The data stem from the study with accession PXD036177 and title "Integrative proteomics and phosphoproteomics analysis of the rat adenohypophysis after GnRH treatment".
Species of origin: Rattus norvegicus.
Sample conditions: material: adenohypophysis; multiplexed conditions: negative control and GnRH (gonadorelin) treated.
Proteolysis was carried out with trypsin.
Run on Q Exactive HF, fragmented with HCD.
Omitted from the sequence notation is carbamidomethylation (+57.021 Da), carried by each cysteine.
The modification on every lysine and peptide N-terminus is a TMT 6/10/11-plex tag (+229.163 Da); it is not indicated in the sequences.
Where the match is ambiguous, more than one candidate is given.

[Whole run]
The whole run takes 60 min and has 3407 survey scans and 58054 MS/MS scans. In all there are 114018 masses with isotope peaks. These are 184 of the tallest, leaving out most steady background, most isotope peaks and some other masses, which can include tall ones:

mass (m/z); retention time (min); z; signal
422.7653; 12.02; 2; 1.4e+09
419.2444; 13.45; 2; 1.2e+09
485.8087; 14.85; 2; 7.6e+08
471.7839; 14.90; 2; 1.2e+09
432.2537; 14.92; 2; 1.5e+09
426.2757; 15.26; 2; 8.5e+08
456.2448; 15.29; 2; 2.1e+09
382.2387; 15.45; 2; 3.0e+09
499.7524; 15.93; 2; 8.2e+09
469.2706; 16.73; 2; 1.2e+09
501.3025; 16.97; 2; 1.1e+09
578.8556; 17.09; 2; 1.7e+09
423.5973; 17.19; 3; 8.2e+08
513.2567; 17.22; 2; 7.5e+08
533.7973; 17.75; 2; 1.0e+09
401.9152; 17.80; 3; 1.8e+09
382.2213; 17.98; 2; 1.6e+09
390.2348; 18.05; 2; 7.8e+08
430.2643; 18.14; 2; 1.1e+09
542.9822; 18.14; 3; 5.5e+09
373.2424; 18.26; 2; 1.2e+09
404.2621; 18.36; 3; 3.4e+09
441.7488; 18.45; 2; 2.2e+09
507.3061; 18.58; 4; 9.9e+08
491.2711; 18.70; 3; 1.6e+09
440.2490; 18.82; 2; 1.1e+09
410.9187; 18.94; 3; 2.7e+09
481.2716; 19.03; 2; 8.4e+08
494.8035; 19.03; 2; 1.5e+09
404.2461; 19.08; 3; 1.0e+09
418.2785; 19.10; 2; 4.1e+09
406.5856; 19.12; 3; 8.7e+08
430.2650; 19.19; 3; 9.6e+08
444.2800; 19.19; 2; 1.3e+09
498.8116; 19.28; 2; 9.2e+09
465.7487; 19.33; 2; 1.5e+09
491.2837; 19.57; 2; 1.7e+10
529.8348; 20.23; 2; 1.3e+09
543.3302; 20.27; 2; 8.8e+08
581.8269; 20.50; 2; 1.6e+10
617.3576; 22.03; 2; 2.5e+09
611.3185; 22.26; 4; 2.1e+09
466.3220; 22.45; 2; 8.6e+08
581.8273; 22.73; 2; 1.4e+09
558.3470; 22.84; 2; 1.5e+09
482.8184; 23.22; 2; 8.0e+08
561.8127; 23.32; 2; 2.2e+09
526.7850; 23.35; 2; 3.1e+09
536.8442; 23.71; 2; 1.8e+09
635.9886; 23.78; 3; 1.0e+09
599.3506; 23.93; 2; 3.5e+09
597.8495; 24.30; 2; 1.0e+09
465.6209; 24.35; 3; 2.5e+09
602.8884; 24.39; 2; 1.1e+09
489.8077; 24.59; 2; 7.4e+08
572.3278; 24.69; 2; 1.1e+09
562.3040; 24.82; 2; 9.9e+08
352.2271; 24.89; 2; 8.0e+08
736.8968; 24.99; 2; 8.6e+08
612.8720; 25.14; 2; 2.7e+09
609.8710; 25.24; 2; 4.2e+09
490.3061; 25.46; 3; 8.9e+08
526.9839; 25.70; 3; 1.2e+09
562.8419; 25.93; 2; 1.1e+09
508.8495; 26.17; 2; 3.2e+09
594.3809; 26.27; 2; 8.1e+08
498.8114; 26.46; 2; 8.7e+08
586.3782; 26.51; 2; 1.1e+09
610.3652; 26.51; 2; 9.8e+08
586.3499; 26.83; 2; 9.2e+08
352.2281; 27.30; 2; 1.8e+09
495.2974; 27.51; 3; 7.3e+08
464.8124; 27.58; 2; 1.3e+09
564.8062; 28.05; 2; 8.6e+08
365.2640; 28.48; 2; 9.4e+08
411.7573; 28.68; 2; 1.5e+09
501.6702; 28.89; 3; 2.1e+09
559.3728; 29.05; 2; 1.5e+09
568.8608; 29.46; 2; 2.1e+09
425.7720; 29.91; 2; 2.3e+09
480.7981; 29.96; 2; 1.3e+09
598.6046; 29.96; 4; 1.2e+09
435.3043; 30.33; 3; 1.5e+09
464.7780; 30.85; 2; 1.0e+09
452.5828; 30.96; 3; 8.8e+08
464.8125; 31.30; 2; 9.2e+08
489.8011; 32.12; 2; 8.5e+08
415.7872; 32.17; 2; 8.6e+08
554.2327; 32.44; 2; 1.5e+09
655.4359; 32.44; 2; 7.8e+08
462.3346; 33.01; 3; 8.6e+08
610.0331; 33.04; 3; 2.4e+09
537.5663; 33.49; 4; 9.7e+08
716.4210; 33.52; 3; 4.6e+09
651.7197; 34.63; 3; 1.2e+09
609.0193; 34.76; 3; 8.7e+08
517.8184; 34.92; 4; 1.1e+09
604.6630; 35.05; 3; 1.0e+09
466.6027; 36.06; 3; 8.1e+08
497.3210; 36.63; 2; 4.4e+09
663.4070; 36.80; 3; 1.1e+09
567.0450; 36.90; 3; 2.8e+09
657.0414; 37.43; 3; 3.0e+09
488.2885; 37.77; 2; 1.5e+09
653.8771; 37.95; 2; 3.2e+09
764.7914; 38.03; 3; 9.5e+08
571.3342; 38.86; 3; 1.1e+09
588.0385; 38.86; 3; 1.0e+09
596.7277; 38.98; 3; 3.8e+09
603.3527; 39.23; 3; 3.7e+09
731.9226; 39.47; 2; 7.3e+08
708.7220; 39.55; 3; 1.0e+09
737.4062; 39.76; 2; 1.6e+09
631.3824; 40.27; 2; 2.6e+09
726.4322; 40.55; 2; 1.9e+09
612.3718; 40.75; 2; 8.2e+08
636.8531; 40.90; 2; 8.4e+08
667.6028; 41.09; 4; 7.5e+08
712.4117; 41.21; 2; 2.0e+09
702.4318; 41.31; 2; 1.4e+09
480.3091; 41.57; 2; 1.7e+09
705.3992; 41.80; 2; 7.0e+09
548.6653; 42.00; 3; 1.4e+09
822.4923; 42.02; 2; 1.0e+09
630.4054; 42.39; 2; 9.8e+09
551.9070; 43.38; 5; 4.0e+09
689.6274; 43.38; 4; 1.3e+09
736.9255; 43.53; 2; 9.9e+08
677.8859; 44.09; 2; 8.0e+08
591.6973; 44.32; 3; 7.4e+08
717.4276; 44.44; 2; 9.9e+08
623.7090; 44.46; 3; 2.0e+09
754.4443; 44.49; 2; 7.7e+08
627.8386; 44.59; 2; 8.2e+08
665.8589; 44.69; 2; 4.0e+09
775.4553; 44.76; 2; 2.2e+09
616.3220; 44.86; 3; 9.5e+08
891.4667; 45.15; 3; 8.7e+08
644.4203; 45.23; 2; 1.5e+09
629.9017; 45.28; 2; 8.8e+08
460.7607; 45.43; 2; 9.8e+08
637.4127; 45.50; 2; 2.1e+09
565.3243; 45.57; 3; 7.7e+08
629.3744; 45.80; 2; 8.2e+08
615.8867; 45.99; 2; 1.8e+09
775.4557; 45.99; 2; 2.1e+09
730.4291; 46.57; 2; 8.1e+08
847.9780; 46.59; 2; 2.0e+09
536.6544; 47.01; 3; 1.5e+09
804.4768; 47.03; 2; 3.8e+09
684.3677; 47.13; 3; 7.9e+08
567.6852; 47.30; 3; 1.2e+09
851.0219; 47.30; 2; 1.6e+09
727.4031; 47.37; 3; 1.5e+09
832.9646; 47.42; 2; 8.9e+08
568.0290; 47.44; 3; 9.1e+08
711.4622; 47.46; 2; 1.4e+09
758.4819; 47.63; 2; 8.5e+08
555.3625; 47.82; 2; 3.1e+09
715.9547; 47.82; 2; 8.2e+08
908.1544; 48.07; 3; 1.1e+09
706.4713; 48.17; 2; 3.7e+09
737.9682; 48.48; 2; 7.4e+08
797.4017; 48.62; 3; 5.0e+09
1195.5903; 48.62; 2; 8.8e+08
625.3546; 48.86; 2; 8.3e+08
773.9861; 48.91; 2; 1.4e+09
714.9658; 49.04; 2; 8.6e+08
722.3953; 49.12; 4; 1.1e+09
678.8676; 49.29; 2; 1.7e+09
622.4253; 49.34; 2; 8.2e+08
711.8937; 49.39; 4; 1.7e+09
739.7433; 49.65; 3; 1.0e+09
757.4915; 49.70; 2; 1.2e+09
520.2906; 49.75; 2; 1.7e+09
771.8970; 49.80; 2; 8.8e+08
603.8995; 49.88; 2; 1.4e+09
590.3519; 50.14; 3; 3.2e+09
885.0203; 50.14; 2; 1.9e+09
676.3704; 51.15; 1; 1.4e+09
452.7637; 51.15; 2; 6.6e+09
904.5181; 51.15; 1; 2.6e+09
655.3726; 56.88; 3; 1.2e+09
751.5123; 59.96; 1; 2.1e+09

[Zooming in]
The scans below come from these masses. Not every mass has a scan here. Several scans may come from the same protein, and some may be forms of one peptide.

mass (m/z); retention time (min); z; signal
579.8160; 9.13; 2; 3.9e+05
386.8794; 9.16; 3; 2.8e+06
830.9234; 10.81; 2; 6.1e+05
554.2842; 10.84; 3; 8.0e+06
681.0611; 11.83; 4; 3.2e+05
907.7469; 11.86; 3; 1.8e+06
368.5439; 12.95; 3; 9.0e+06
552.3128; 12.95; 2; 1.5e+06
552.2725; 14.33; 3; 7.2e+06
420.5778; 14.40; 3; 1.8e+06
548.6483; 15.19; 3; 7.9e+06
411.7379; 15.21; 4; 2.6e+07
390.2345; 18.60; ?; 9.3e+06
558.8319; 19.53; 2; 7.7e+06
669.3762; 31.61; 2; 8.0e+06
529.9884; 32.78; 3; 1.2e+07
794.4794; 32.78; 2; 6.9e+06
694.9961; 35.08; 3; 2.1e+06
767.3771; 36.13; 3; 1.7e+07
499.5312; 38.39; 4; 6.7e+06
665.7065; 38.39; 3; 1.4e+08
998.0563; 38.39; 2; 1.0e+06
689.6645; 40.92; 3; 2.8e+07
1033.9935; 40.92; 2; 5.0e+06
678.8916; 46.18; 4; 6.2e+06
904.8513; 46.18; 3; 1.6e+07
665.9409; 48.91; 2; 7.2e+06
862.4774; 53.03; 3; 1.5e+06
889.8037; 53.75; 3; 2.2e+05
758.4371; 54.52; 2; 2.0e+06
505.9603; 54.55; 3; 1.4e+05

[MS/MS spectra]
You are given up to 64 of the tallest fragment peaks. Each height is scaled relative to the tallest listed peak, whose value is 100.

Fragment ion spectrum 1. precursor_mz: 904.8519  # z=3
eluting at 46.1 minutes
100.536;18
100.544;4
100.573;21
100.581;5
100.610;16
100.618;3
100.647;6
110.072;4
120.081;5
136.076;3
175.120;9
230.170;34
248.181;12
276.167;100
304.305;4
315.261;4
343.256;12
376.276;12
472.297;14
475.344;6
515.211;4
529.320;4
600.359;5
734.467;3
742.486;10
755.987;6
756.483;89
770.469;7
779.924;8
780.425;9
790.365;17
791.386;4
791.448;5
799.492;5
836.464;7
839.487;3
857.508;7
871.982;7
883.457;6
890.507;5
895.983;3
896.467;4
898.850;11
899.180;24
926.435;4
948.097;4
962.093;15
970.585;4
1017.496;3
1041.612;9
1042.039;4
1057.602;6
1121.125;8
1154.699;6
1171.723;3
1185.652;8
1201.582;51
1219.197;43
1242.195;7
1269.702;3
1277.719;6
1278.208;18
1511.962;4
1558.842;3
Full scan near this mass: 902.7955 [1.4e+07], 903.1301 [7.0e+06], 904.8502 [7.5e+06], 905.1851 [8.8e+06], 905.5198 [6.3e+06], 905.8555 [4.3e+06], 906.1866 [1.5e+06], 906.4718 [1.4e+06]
Peptide call: LEGAGLSLALKPSNLPSSQDTR 99%
Source protein: Laminin subunit gamma 3 (Lamc3, A0ABK0LIN4)
Fragment ions:
175.120 → y1
276.167 → y2
790.365 → y7
1017.496 → y9
1201.582 → y11
1558.842 → y12
779.924 → y12(2+)
836.464 → y13(2+)
871.982 → y14(2+)
1121.125 → y20(2+)
1185.652 → y21(2+)
343.256 → b1
472.297 → b2
529.320 → b3
600.359 → b4
770.469 → b6
857.508 → b7
970.585 → b8
1041.612 → b9
1154.699 → b10
1511.962 → b11
756.483 → b11(2+)
962.093 → b15(2+)
1219.197 → b20(2+)
1269.702 → b21(2+)
839.487 → b7-H2O
315.261 → a1
898.850 → p-H2O(3+)
899.180 → p-NH3(3+)
515.211 → internal-PSSQD
230.170 → cleaved tag
780.425 → y12(2+)+i

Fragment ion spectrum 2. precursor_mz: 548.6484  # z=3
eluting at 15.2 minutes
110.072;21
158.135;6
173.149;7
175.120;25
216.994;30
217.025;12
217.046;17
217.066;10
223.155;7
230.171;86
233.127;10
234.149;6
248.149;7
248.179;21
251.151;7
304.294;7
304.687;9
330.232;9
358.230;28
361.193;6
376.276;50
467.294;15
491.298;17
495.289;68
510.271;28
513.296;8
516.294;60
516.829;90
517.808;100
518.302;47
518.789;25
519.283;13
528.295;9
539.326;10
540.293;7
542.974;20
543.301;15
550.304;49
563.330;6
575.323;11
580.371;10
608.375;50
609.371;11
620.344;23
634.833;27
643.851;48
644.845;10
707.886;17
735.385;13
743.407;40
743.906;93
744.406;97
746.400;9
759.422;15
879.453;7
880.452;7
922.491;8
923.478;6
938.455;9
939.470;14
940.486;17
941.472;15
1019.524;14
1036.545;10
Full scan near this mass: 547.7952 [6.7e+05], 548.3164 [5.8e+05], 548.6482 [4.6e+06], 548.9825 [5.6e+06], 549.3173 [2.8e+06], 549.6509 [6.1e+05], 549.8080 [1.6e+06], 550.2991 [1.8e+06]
Peptide call: QHIPYREDK 99%
Source protein: Casein kinase I isoform alpha (Csnk1a1, P97633)
Fragment ions:
376.276 → y1
491.298 → y2
620.344 → y3
1036.545 → y6
518.789 → y6(2+)
575.323 → y7(2+)
643.851 → y8(2+)
358.230 → b1
495.289 → b2
248.149 → b2(2+)
608.375 → b3
304.687 → b3(2+)
634.833 → b8(2+)
759.422 → y4-NH3
922.491 → y5-NH3
1019.524 → y6-NH3
510.271 → y6-NH3(2+)
330.232 → a1
467.294 → a2
580.371 → a3
542.974 → p-NH3(3+)
110.072 → immonium H
230.171 → cleaved tag

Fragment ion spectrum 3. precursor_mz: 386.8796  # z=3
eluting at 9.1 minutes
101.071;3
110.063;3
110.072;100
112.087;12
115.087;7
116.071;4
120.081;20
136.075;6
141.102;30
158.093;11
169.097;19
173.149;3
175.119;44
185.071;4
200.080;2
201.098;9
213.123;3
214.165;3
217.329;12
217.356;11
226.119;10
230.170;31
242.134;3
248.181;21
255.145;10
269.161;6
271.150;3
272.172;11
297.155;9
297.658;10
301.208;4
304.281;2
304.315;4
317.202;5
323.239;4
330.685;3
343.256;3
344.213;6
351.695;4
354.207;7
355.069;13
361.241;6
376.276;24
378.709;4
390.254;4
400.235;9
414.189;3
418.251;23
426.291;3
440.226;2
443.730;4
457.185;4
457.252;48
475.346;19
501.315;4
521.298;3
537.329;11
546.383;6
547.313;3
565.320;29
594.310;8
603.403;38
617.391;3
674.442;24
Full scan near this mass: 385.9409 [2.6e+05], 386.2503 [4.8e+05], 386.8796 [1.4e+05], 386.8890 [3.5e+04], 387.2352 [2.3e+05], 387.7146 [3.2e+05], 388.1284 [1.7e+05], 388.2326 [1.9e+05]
Peptide call: STFHGQPR 99%
Source protein: MAP/microtubule affinity-regulating kinase 3 (Mark3, Q8VHF0)
Fragment ions:
175.119 → y1
272.172 → y2
400.235 → y3
457.252 → y4
594.310 → y5
297.658 → y5(2+)
317.202 → b1
418.251 → b2
565.320 → b3
351.695 → b4(2+)
158.093 → y1-NH3
255.145 → y2-NH3
440.226 → y4-NH3
547.313 → b3-H2O
390.254 → a2
537.329 → a3
226.119 → internal-QP
101.071 → immonium Q
110.072 → immonium H
112.087 → immonium R-NH3
120.081 → immonium F
230.170 → cleaved tag

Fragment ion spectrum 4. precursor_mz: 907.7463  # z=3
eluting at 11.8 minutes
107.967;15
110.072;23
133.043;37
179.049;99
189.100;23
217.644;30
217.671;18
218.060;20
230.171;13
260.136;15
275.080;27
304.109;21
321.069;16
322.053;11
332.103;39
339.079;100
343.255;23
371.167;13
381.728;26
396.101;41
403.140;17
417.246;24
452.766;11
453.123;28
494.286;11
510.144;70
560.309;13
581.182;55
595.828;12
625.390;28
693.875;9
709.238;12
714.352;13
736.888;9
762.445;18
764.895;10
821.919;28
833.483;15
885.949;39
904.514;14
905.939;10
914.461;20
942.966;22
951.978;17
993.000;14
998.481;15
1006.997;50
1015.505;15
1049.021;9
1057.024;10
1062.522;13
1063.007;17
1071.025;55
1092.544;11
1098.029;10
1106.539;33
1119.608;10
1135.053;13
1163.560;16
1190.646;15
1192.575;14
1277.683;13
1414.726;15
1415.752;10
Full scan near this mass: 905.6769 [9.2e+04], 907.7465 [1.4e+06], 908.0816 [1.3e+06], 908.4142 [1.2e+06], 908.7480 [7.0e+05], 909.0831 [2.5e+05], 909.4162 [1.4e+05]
Peptide call: IGPQHAATNASHGGNQGGQQAGGGCC 99%
Source protein: Ras-related protein Rab-2A (Rab2a, P05712)
Fragment ions:
179.049 → y1
339.079 → y2
396.101 → y3
453.123 → y4
510.144 → y5
581.182 → y6
709.238 → y7
343.255 → b1
625.390 → b4
762.445 → b5
381.728 → b5(2+)
833.483 → b6
417.246 → b6(2+)
904.514 → b7
452.766 → b7(2+)
1119.608 → b9
560.309 → b9(2+)
1190.646 → b10
595.828 → b10(2+)
1277.683 → b11
1414.726 → b12
764.895 → b14(2+)
821.919 → b15(2+)
885.949 → b16(2+)
914.461 → b17(2+)
942.966 → b18(2+)
1006.997 → b19(2+)
1071.025 → b20(2+)
1106.539 → b21(2+)
1135.053 → b22(2+)
1163.560 → b23(2+)
321.069 → y2-H2O
494.286 → b8-H2O(2+)
905.939 → b17-NH3(2+)
998.481 → b19-NH3(2+)
1062.522 → b20-NH3(2+)
1098.029 → b21-NH3(2+)
218.060 → internal-GC
275.080 → internal-GGC
332.103 → internal-GGGC
371.167 → internal-QGGQ
110.072 → immonium H
133.043 → immonium C(cam)
230.171 → cleaved tag

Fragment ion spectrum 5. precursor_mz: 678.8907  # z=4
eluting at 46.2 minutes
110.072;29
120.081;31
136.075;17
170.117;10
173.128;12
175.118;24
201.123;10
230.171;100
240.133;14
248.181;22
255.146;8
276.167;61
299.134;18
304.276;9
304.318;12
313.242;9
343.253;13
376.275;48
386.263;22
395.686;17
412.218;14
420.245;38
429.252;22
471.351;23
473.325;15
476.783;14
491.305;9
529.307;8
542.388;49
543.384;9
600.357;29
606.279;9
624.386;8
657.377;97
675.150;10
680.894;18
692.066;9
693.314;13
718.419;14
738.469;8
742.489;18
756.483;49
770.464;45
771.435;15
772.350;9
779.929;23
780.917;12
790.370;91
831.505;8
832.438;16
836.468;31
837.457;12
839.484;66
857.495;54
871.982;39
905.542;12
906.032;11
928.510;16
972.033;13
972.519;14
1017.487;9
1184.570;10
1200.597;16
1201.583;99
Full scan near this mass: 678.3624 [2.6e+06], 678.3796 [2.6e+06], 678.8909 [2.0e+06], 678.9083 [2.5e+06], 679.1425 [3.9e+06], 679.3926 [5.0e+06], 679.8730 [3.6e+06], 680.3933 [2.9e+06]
Same neutral mass as scan 1, at another charge and at about the same time. Shared peaks include scan 1's y1, y2, y7, y9, y11, y12(2+), y13(2+) and y14(2+).
Peptide call: LEGAGLSLALKPSNLPSSQDTR 99%
Source protein: Laminin subunit gamma 3 (Lamc3, A0ABK0LIN4)
Fragment ions:
175.118 → y1
276.167 → y2
606.279 → y5
693.314 → y6
790.370 → y7
395.686 → y7(2+)
1017.487 → y9
1201.583 → y11
779.929 → y12(2+)
836.468 → y13(2+)
871.982 → y14(2+)
928.510 → y15(2+)
972.033 → y16(2+)
343.253 → b1
600.357 → b4
657.377 → b5
770.464 → b6
857.495 → b7
756.483 → b11(2+)
905.542 → b14(2+)
772.350 → y7-H2O
1184.570 → y11-NH3
839.484 → b7-H2O
173.128 → internal-LS-CO
201.123 → internal-LS
299.134 → internal-PSN
412.218 → internal-PSNL
471.351 → internal-LK
542.388 → internal-ALK
230.171 → cleaved tag

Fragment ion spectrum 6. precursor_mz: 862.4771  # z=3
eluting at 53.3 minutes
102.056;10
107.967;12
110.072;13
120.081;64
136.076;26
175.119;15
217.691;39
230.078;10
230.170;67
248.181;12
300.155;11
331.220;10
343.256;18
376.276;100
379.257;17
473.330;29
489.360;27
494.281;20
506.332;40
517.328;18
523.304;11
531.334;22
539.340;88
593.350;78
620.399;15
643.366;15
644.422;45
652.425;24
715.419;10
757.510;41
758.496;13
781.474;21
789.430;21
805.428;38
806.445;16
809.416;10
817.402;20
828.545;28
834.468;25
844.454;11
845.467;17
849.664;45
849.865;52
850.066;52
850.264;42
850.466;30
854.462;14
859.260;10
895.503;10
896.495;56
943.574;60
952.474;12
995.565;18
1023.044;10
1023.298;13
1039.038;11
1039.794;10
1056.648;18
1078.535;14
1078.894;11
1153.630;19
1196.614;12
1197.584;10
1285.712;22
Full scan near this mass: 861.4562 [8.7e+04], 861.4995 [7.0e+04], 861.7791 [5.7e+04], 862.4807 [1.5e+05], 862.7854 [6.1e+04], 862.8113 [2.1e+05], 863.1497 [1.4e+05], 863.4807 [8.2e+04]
Peptide call: TTVLLADINDFGTVN[Deamidated]EIYK 99%
Source protein: 2-iminobutanoate/2-iminopropanoate deaminase (Rida, P52759)
Fragment ions:
376.276 → y1
539.340 → y2
652.425 → y3
781.474 → y4
896.495 → y5
995.565 → y6
1153.630 → y8
331.220 → b1
531.334 → b3
644.422 → b4
757.510 → b5
828.545 → b6
943.574 → b7
1056.648 → b8
1285.712 → b10
300.155 → internal-LAD
102.056 → immonium E
120.081 → immonium F
136.076 → immonium Y
230.170 → cleaved tag

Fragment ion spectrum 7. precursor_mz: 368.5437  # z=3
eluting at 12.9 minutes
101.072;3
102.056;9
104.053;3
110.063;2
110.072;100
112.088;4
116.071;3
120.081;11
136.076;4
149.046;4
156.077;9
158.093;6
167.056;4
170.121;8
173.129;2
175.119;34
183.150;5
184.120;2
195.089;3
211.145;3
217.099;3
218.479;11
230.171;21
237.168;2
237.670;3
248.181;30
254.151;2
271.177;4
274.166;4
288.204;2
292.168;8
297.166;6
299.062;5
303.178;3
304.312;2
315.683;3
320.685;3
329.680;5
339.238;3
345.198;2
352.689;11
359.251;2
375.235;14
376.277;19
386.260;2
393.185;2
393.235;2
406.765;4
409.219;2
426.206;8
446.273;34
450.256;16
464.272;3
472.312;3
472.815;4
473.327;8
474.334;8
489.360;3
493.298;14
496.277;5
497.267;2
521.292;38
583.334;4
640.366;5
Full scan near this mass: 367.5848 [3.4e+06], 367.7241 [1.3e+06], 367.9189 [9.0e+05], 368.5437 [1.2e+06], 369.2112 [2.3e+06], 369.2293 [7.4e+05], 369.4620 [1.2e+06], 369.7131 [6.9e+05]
Peptide call: YGAHASLR 99%
Source protein: Olfactomedin-like protein 3 (Olfml3, B0BNI5)
Fragment ions:
175.119 → y1
288.204 → y2
375.235 → y3
446.273 → y4
583.334 → y5
292.168 → y5(2+)
393.235 → b1
450.256 → b2
521.292 → b3
329.680 → b4(2+)
158.093 → y1-NH3
271.177 → y2-NH3
493.298 → a3
409.219 → internal-HASL
110.072 → immonium H
112.088 → immonium R-NH3
136.076 → immonium Y
230.171 → cleaved tag

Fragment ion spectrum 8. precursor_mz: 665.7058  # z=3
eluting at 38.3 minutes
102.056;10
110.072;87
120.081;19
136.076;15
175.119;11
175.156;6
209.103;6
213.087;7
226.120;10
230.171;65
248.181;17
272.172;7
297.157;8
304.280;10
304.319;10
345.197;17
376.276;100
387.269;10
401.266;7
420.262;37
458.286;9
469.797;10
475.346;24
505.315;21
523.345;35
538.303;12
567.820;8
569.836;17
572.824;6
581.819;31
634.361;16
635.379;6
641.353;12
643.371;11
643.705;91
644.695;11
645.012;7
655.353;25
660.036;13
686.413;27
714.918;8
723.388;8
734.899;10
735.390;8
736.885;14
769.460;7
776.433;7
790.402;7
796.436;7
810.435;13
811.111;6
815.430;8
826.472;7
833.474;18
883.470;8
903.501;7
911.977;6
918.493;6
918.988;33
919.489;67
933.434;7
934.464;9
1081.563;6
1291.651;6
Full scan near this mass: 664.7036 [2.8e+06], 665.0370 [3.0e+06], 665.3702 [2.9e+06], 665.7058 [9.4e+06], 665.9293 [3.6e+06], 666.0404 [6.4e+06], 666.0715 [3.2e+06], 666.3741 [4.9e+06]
Peptide call: DKVNCSFYFK 99%
Source protein: Splicing factor U2AF 26 kDa subunit (U2af1l4, Q7TP17)
Fragment ions:
376.276 → y1
523.345 → y2
686.413 → y3
833.474 → y4
345.197 → b1
401.266 → b3(2+)
458.286 → b4(2+)
538.303 → b5(2+)
581.819 → b6(2+)
655.353 → b7(2+)
736.885 → b8(2+)
120.081 → immonium F
136.076 → immonium Y
230.171 → cleaved tag

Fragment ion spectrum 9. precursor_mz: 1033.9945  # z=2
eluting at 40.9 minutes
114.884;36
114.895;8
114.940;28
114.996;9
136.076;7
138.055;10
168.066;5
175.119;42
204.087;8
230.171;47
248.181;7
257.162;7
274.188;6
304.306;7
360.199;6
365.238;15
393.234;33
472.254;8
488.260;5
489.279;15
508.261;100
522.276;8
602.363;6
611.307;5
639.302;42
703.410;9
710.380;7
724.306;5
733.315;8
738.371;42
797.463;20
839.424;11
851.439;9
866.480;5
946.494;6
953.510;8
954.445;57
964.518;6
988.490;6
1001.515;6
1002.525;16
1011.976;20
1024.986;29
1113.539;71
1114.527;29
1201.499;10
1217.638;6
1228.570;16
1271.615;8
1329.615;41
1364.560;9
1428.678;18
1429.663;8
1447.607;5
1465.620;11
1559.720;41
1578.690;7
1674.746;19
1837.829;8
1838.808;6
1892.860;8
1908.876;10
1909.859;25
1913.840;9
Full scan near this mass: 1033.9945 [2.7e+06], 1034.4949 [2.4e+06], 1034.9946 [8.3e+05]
Peptide call: YDMVTDCSYTISQVR 99%
Source protein: Olfactomedin-like protein 3 (Olfml3, B0BNI5)
Fragment ions:
175.119 → y1
274.188 → y2
489.279 → y4
602.363 → y5
703.410 → y6
866.480 → y7
953.510 → y8
1113.539 → y9
1228.570 → y10
1329.615 → y11
1428.678 → y12
1559.720 → y13
1674.746 → y14
393.234 → b1
508.261 → b2
639.302 → b3
738.371 → b4
839.424 → b5
954.445 → b6
1201.499 → b8
1364.560 → b9
1465.620 → b10
1578.690 → b11
1892.860 → b14
257.162 → y2-NH3
472.254 → y4-NH3
1447.607 → b10-H2O
365.238 → a1
611.307 → a3
710.380 → a4
1024.986 → p-H2O(2+)
136.076 → immonium Y
230.171 → cleaved tag

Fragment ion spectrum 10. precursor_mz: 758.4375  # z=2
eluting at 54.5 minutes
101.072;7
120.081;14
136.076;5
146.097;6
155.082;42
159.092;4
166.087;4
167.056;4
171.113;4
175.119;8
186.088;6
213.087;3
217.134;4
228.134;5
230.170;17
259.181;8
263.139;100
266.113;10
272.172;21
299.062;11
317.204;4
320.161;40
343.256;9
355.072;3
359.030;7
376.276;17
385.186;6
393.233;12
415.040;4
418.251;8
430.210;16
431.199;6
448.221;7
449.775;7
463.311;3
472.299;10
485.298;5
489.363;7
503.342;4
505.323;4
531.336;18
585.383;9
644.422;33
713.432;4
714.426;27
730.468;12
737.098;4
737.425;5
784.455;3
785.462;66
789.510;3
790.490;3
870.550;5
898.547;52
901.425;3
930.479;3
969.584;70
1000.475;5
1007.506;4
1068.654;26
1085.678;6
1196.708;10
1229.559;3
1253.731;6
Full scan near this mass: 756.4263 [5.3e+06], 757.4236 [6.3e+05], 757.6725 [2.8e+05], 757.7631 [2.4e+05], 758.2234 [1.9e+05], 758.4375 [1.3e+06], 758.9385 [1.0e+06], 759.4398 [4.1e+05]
Peptide call: IEIEAIAVQGPF 99%
Source protein: 2-iminobutanoate/2-iminopropanoate deaminase (Rida, P52759)
Fragment ions:
166.087 → y1
263.139 → y2
320.161 → y3
448.221 → y4
343.256 → b1
472.299 → b2
585.383 → b3
714.426 → b4
785.462 → b5
898.547 → b6
969.584 → b7
1068.654 → b8
1196.708 → b9
1253.731 → b10
430.210 → y4-H2O
870.550 → a6
155.082 → internal-GP
171.113 → internal-AV
186.088 → internal-QG
228.134 → internal-VQ
101.072 → immonium Q
120.081 → immonium F
230.170 → cleaved tag

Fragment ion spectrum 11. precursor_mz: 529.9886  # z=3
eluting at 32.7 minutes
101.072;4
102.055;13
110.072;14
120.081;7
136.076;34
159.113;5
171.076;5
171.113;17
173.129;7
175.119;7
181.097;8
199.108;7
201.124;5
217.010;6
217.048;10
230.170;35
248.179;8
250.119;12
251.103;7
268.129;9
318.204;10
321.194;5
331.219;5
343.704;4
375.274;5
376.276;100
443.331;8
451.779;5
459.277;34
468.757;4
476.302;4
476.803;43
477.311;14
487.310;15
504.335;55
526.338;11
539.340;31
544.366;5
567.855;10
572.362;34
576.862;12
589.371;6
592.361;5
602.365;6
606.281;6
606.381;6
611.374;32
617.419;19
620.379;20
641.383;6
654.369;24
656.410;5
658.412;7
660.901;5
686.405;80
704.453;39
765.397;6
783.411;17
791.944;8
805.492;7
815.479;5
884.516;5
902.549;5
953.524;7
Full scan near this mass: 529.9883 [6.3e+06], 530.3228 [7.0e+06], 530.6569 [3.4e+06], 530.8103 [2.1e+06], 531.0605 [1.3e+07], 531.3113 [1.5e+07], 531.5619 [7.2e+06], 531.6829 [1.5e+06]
Peptide call: TQLNPTSLQK 99%
Source protein: MAP/microtubule affinity-regulating kinase 3 (Mark3, Q8VHF0) (or a close relative)
Fragment ions:
376.276 → y1
504.335 → y2
617.419 → y3
704.453 → y4
805.492 → y5
902.549 → y6
451.779 → y6(2+)
331.219 → b1
459.277 → b2
572.362 → b3
686.405 → b4
487.310 → y2-NH3
953.524 → b7-H2O
544.366 → a3
658.412 → a4
171.113 → internal-PT-CO
173.129 → internal-SL-CO
181.097 → internal-PT-H2O
199.108 → internal-PT
201.124 → internal-SL
101.072 → immonium Q
230.170 → cleaved tag

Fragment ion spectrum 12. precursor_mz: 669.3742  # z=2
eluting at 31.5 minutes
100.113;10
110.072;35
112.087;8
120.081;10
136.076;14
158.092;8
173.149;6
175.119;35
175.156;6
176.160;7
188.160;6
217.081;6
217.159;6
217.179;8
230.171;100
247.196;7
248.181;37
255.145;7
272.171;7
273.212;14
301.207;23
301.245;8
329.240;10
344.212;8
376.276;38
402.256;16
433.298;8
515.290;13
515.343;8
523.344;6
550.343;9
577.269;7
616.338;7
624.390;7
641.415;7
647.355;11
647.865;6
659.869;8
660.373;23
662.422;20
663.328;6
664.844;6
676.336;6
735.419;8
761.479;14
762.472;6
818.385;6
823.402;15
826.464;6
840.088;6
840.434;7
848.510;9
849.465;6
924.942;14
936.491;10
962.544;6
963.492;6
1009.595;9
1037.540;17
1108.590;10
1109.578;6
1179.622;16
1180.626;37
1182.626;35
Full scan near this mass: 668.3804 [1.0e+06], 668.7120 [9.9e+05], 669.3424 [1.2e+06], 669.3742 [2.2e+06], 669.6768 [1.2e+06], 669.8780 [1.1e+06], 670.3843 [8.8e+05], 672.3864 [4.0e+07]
Peptide call: ATLFVSNNSR 99%
Source protein: Chronophin (Pdxp, Q8VD52)
Fragment ions:
175.119 → y1
577.269 → y5
676.336 → y6
823.402 → y7
936.491 → y8
1037.540 → y9
301.207 → b1
402.256 → b2
515.343 → b3
761.479 → b5
848.510 → b6
962.544 → b7
158.092 → y1-NH3
273.212 → a1
660.373 → p-H2O(2+)
112.087 → immonium R-NH3
120.081 → immonium F
230.171 → cleaved tag

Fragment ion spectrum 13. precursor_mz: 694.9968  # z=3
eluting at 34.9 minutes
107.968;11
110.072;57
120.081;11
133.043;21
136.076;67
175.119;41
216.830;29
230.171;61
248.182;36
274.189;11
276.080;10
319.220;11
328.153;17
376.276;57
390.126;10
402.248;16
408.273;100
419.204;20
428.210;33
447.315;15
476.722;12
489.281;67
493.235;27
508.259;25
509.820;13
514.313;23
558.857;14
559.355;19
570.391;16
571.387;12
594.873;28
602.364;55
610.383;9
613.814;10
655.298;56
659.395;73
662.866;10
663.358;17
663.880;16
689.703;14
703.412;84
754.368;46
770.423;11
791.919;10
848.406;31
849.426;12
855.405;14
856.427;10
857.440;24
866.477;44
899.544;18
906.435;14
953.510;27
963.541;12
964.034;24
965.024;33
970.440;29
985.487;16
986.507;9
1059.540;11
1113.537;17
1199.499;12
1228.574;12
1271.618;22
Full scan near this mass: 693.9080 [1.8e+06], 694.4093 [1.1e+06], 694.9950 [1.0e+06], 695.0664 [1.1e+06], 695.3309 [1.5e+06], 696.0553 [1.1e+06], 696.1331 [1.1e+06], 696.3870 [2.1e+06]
Relative to scan 9, this peptide measures about 15.99 Da heavier. Recurring here: that scan's y2, y4, y5, y6, y7, y8, y9 and y10. Shifted by that mass: scan 9's b3 to 655.298, b4 to 754.368, b6 to 970.440.
Peptide call: YDM[Oxidation]VTDCSYTISQVR 99%
Source protein: Olfactomedin-like protein 3 (Olfml3, B0BNI5)
Fragment ions:
175.119 → y1
274.189 → y2
402.248 → y3
489.281 → y4
602.364 → y5
703.412 → y6
866.477 → y7
953.510 → y8
1113.537 → y9
1228.574 → y10
508.259 → b2
655.298 → b3
754.368 → b4
970.440 → b6
1199.499 → b8-H2O
133.043 → immonium C(cam)
136.076 → immonium Y
230.171 → cleaved tag

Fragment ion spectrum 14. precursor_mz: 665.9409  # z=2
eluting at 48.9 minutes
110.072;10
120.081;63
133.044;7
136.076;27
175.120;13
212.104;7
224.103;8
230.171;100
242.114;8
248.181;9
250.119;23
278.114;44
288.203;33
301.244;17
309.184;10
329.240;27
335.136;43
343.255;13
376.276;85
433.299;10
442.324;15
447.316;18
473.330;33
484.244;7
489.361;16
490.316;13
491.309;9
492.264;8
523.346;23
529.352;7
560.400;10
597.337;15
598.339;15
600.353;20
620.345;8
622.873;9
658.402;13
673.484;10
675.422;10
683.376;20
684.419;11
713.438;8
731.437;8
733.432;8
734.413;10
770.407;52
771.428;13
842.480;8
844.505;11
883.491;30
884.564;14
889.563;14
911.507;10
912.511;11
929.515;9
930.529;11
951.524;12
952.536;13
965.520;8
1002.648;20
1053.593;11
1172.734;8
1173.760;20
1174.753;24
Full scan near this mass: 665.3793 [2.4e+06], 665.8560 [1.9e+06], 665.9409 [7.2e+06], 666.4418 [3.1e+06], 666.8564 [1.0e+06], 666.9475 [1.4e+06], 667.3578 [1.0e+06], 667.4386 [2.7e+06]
Peptide call: VLSELLAK 99%
Source protein: Laminin subunit gamma 3 (Lamc3, A0ABK0LIN4)
Fragment ions:
376.276 → y1
447.316 → y2
560.400 → y3
673.484 → y4
889.563 → y6
1002.648 → y7
329.240 → b1
442.324 → b2
529.352 → b3
658.402 → b4
884.564 → b6
301.244 → a1
230.171 → cleaved tag

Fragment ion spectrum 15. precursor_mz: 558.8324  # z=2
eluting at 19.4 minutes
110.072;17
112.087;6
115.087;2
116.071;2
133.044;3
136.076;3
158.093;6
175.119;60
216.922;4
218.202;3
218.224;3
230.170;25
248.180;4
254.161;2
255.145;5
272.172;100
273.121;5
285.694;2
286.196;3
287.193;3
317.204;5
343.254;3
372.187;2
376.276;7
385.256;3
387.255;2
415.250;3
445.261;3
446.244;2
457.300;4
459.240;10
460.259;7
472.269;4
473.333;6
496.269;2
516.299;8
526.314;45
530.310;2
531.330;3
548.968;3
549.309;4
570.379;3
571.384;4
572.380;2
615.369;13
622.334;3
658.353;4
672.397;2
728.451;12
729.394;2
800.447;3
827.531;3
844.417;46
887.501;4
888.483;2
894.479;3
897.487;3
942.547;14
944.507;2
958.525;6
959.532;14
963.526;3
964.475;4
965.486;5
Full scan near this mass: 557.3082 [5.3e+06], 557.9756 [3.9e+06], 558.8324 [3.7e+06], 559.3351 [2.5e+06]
Peptide call: SQAVLVDR 99%
Source protein: 2-iminobutanoate/2-iminopropanoate deaminase (Rida, P52759)
Fragment ions:
175.119 → y1
672.397 → y6
317.204 → b1
445.261 → b2
516.299 → b3
615.369 → b4
728.451 → b5
942.547 → b7
158.093 → y1-NH3
273.121 → y2-NH3
372.187 → y3-NH3
112.087 → immonium R-NH3
230.170 → cleaved tag

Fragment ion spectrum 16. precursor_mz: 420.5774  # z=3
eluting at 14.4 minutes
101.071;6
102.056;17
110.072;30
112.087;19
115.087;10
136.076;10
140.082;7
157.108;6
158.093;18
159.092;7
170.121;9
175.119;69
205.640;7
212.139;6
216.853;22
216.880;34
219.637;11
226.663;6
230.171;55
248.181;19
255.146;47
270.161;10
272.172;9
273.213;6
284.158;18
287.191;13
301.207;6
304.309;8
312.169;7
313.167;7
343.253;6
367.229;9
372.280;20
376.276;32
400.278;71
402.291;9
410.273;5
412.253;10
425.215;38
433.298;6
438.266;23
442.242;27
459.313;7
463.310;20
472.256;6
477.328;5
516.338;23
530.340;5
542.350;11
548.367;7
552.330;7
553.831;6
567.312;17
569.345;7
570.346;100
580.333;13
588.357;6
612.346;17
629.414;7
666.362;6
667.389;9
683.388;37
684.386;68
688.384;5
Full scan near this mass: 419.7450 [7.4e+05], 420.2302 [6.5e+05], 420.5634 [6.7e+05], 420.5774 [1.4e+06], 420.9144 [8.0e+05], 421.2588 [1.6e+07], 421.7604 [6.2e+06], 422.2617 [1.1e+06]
Peptide call: none found

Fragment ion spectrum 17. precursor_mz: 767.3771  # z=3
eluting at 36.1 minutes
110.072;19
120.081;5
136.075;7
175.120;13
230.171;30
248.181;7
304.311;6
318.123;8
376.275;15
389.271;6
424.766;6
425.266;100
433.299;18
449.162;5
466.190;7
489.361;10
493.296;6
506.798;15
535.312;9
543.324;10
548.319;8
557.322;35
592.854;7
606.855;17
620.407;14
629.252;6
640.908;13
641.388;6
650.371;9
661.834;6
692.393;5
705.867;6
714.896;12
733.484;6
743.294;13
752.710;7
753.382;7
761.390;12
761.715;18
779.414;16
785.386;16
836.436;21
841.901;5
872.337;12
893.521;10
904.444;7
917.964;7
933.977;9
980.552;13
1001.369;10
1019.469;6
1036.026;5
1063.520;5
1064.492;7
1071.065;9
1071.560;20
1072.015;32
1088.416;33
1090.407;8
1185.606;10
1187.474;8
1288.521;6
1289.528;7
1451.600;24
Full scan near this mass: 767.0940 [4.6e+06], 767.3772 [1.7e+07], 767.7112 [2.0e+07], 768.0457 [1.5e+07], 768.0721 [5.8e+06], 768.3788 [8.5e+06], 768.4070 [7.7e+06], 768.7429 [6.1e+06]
Peptide call: KFDYTVSEENYMCR 99%
Source protein: Glucosamine 6-phosphate N-acetyltransferase (Gnpnat1, A6KDZ8)
Fragment ions:
175.120 → y1
466.190 → y3
629.252 → y4
743.294 → y5
872.337 → y6
1001.369 → y7
1088.416 → y8
1187.474 → y9
1288.521 → y10
1451.600 → y11
425.266 → b3(2+)
506.798 → b4(2+)
557.322 → b5(2+)
606.855 → b6(2+)
650.371 → b7(2+)
714.896 → b8(2+)
779.414 → b9(2+)
836.436 → b10(2+)
917.964 → b11(2+)
1063.520 → b13(2+)
318.123 → y2-NH3
449.162 → y3-NH3
548.319 → b5-H2O(2+)
120.081 → immonium F
136.075 → immonium Y
230.171 → cleaved tag
1289.528 → y10+i

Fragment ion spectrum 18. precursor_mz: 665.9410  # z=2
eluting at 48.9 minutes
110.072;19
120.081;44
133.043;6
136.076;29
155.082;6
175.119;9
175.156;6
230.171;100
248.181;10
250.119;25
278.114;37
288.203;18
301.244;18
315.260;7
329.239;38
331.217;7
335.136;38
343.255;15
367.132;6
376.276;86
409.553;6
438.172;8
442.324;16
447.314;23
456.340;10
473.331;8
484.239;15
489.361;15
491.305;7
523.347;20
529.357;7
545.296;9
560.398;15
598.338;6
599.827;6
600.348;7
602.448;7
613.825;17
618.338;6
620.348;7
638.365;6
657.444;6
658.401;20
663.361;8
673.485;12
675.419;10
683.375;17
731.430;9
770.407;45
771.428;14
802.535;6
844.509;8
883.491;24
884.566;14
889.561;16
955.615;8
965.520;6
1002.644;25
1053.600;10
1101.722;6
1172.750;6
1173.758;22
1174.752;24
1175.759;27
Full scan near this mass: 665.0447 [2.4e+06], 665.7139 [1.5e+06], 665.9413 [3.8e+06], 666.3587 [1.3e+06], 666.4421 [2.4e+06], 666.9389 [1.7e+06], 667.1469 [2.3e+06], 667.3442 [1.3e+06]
Same precursor as scan 14 and at about the same time. Shared peaks include that scan's b4, b6, y1, y2, y3, y4, y6 and y7.
Peptide call: VLSELLAK 99%
Source protein: Laminin subunit gamma 3 (Lamc3, A0ABK0LIN4)
Fragment ions:
376.276 → y1
447.314 → y2
560.398 → y3
673.485 → y4
802.535 → y5
889.561 → y6
1002.644 → y7
329.239 → b1
442.324 → b2
529.357 → b3
658.401 → b4
884.566 → b6
955.615 → b7
301.244 → a1
230.171 → cleaved tag

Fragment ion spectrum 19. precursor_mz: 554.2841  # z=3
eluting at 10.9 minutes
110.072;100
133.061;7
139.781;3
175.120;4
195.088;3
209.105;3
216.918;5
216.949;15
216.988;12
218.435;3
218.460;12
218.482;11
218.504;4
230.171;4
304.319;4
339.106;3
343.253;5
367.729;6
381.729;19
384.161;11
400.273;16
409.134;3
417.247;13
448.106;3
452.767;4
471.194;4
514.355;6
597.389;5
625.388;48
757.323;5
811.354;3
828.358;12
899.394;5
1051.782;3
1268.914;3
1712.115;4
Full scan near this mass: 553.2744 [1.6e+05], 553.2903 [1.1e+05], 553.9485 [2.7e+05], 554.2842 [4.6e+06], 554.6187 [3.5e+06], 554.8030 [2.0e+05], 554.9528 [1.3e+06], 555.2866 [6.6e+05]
Against scan 4, the neutral mass is about 1060.39 Da lighter. Recurring here: scan 4's b1, b4, b5(2+), b6(2+) and b7(2+).
Peptide call: IGPQHAATNASHGGN 99%
Source protein: Ras-related protein Rab-2A (Rab2a, P05712)
Fragment ions:
133.061 → y1
384.161 → y4
471.194 → y5
757.323 → y8
828.358 → y9
899.394 → y10
343.253 → b1
400.273 → b2
625.388 → b4
381.729 → b5(2+)
417.247 → b6(2+)
452.767 → b7(2+)
597.389 → a4
195.088 → internal-HG
209.105 → internal-HA
110.072 → immonium H
230.171 → cleaved tag

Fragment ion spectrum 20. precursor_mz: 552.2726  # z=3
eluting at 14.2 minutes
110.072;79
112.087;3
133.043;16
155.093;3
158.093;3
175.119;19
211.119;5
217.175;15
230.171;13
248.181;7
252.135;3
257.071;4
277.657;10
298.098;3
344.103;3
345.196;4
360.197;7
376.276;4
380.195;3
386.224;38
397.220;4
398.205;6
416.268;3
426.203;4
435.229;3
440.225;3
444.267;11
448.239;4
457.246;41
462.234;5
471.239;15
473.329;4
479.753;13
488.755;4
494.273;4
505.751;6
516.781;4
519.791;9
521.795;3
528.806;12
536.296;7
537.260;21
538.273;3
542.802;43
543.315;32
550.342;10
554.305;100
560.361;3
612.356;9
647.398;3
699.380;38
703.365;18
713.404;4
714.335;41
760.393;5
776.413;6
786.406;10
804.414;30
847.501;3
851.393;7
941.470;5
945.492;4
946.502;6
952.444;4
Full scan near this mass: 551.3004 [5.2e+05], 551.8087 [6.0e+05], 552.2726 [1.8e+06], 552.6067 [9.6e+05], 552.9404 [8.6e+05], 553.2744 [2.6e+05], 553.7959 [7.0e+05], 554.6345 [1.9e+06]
Peptide call: DVVCTHCPPGQR 99%
Source protein: Laminin subunit gamma 3 (Lamc3, A0ABK0LIN4)
Fragment ions:
175.119 → y1
360.197 → y3
554.305 → y5
277.657 → y5(2+)
714.335 → y6
851.393 → y7
426.203 → y7(2+)
952.444 → y8
345.196 → b1
444.267 → b2
703.365 → b4
804.414 → b5
941.470 → b6
471.239 → b6(2+)
158.093 → y1-NH3
440.225 → y4-NH3
786.406 → b5-H2O
462.234 → b6-H2O(2+)
416.268 → a2
776.413 → a5
252.135 → internal-PPG
298.098 → internal-HC
380.195 → internal-PPGQ
110.072 → immonium H
112.087 → immonium R-NH3
133.043 → immonium C(cam)
230.171 → cleaved tag

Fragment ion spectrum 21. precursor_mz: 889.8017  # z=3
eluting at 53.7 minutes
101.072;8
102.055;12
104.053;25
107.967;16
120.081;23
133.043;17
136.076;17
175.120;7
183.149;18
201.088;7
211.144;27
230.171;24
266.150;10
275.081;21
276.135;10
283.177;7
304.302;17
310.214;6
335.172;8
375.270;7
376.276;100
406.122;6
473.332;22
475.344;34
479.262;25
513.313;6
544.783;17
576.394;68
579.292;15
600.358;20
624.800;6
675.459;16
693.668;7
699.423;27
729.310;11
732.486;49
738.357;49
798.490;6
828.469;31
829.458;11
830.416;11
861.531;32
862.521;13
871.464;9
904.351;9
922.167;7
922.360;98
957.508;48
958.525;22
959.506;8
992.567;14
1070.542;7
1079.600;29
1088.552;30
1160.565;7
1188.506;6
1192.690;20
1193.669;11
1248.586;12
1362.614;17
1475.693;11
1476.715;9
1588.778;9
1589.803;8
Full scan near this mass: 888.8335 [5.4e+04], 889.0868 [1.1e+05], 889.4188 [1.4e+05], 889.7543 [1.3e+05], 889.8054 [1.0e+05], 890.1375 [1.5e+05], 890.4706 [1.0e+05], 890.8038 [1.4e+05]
Peptide call: AVAEVEEMCNILSMEGVTVK 99%
Source protein: Glycine amidinotransferase, mitochondrial (Gatm, P50442)
Fragment ions:
376.276 → y1
475.344 → y2
576.394 → y3
675.459 → y4
732.486 → y5
861.531 → y6
992.567 → y7
1079.600 → y8
1192.690 → y9
600.358 → b4
699.423 → b5
828.469 → b6
957.508 → b7
1088.552 → b8
1248.586 → b9
1362.614 → b10
1475.693 → b11
1588.778 → b12
1070.542 → b8-H2O
201.088 → internal-AE
275.081 → internal-CN
406.122 → internal-MCN
102.055 → immonium E
104.053 → immonium M
133.043 → immonium C(cam)
230.171 → cleaved tag

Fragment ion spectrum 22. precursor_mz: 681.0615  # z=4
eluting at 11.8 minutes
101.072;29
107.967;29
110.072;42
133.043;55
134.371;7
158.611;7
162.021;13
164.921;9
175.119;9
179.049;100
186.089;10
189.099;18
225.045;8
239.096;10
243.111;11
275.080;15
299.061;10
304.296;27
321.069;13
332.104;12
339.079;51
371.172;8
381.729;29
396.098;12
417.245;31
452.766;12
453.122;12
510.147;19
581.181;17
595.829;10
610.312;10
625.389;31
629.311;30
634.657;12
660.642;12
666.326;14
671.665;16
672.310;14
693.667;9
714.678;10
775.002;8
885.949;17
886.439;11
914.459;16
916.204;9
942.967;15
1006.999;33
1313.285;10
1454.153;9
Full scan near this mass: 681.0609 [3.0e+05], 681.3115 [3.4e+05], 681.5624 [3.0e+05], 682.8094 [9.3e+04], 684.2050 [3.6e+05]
The same neutral mass as scan 4, at another charge and at about the same time. Recurring here: scan 4's b18(2+), b19(2+), y1, y2, y3, y4, y5 and y6.
Peptide call: IGPQHAATNASHGGNQGGQQAGGGCC 99%
Source protein: Ras-related protein Rab-2A (Rab2a, P05712)
Fragment ions:
179.049 → y1
339.079 → y2
396.098 → y3
453.122 → y4
510.147 → y5
581.181 → y6
625.389 → b4
381.729 → b5(2+)
417.245 → b6(2+)
452.766 → b7(2+)
595.829 → b10(2+)
885.949 → b16(2+)
914.459 → b17(2+)
942.967 → b18(2+)
1006.999 → b19(2+)
671.665 → b19(3+)
321.069 → y2-H2O
186.089 → internal-NA
243.111 → internal-NQ
275.080 → internal-GGC
332.104 → internal-GGGC
101.072 → immonium Q
110.072 → immonium H
133.043 → immonium C(cam)

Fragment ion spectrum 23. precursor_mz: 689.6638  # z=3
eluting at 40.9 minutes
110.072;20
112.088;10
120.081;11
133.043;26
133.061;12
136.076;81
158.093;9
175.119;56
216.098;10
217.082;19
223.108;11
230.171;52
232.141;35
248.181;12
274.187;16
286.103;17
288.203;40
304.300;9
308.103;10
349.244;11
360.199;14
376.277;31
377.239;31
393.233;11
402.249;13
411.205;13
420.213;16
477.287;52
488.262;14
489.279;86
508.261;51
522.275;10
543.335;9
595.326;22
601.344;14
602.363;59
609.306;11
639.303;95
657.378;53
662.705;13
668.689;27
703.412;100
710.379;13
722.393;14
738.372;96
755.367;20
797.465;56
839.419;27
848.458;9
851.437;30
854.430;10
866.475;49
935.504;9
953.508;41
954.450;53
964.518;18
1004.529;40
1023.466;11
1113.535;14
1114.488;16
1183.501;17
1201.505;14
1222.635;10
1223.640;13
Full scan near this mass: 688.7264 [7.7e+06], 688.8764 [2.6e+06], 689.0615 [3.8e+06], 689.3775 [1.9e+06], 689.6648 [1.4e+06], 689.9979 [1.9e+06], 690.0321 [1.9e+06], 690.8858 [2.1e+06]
Same neutral mass as scan 9, at another charge and at about the same time. Shared peaks include scan 9's y1, y2, y4, y5, y6, y7, y8 and y9.
Peptide call: YDMVTDCSYTISQVR 99%
Source protein: Olfactomedin-like protein 3 (Olfml3, B0BNI5)
Fragment ions:
175.119 → y1
274.187 → y2
402.249 → y3
489.279 → y4
602.363 → y5
703.412 → y6
866.475 → y7
953.508 → y8
1113.535 → y9
393.233 → b1
508.261 → b2
639.303 → b3
738.372 → b4
839.419 → b5
954.450 → b6
1114.488 → b7
1201.505 → b8
158.093 → y1-NH3
848.458 → y7-H2O
935.504 → y8-H2O
1183.501 → b8-H2O
710.379 → a4
216.098 → internal-SQ
217.082 → internal-TD
112.088 → immonium R-NH3
133.043 → immonium C(cam)
136.076 → immonium Y
230.171 → cleaved tag

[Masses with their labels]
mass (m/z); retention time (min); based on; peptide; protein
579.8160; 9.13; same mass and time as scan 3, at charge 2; STFHGQPR; Mark3
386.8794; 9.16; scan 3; STFHGQPR; Mark3
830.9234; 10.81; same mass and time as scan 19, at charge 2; IGPQHAATNASHGGN; Rab2a
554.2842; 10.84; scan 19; IGPQHAATNASHGGN; Rab2a
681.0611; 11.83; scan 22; IGPQHAATNASHGGNQGGQQAGGGCC; Rab2a
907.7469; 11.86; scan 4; IGPQHAATNASHGGNQGGQQAGGGCC; Rab2a
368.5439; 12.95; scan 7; YGAHASLR; Olfml3
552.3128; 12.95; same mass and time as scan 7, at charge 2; YGAHASLR; Olfml3
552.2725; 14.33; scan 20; DVVCTHCPPGQR; Lamc3
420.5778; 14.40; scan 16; unlabelled; -
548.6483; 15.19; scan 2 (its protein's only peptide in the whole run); QHIPYREDK; Csnk1a1 (rests on one peptide)
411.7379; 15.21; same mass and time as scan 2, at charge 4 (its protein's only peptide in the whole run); QHIPYREDK; Csnk1a1 (rests on one peptide)
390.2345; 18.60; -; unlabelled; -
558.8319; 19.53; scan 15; SQAVLVDR; Rida
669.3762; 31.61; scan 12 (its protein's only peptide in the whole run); ATLFVSNNSR; Pdxp (rests on one peptide)
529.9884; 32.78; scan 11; TQLNPTSLQK; Mark3 (or a close relative)
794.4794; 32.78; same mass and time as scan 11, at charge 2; TQLNPTSLQK; Mark3 (or a close relative)
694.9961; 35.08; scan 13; YDM[Oxidation]VTDCSYTISQVR; Olfml3
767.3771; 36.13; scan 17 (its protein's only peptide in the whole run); KFDYTVSEENYMCR; Gnpnat1 (rests on one peptide)
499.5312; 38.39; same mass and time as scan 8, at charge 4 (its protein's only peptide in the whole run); DKVNCSFYFK; U2af1l4 (rests on one peptide)
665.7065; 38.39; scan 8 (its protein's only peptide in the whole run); DKVNCSFYFK; U2af1l4 (rests on one peptide)
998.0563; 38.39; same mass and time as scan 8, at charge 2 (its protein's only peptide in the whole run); DKVNCSFYFK; U2af1l4 (rests on one peptide)
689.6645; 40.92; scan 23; YDMVTDCSYTISQVR; Olfml3
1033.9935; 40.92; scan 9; YDMVTDCSYTISQVR; Olfml3
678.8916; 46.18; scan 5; LEGAGLSLALKPSNLPSSQDTR; Lamc3
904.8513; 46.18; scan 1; LEGAGLSLALKPSNLPSSQDTR; Lamc3
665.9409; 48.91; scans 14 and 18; VLSELLAK; Lamc3
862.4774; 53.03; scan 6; TTVLLADINDFGTVN[Deamidated]EIYK; Rida
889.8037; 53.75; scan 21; AVAEVEEMCNILSMEGVTVK; Gatm
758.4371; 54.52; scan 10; IEIEAIAVQGPF; Rida
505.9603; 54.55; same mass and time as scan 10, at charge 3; IEIEAIAVQGPF; Rida

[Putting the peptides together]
- Scans 1, 5, 14, 18 and 20: 3 peptides of Laminin subunit gamma 3 (Lamc3, A0ABK0LIN4). These scans cover residues 637-658, 834-845 and 1548-1555 of its 1637 residues.
- Scans 3 and 11: 2 peptides of MAP/microtubule affinity-regulating kinase 3 (Mark3, Q8VHF0). These scans cover residues 90-99 and 616-623 of its 797 residues. 1 of the peptides could also come from a close relative.
- Scans 4, 19 and 22: 2 peptides of Ras-related protein Rab-2A (Rab2a, P05712). These scans cover residues 187-212 of its 212 residues.
- Scans 6, 10 and 15: 3 peptides of 2-iminobutanoate/2-iminopropanoate deaminase (Rida, P52759). These scans cover residues 22-29, 79-97 and 121-132 of its 137 residues.
- Scans 7, 9, 13 and 23: 2 peptides of Olfactomedin-like protein 3 (Olfml3, B0BNI5). These scans cover residues 129-143 and 369-376 of its 406 residues.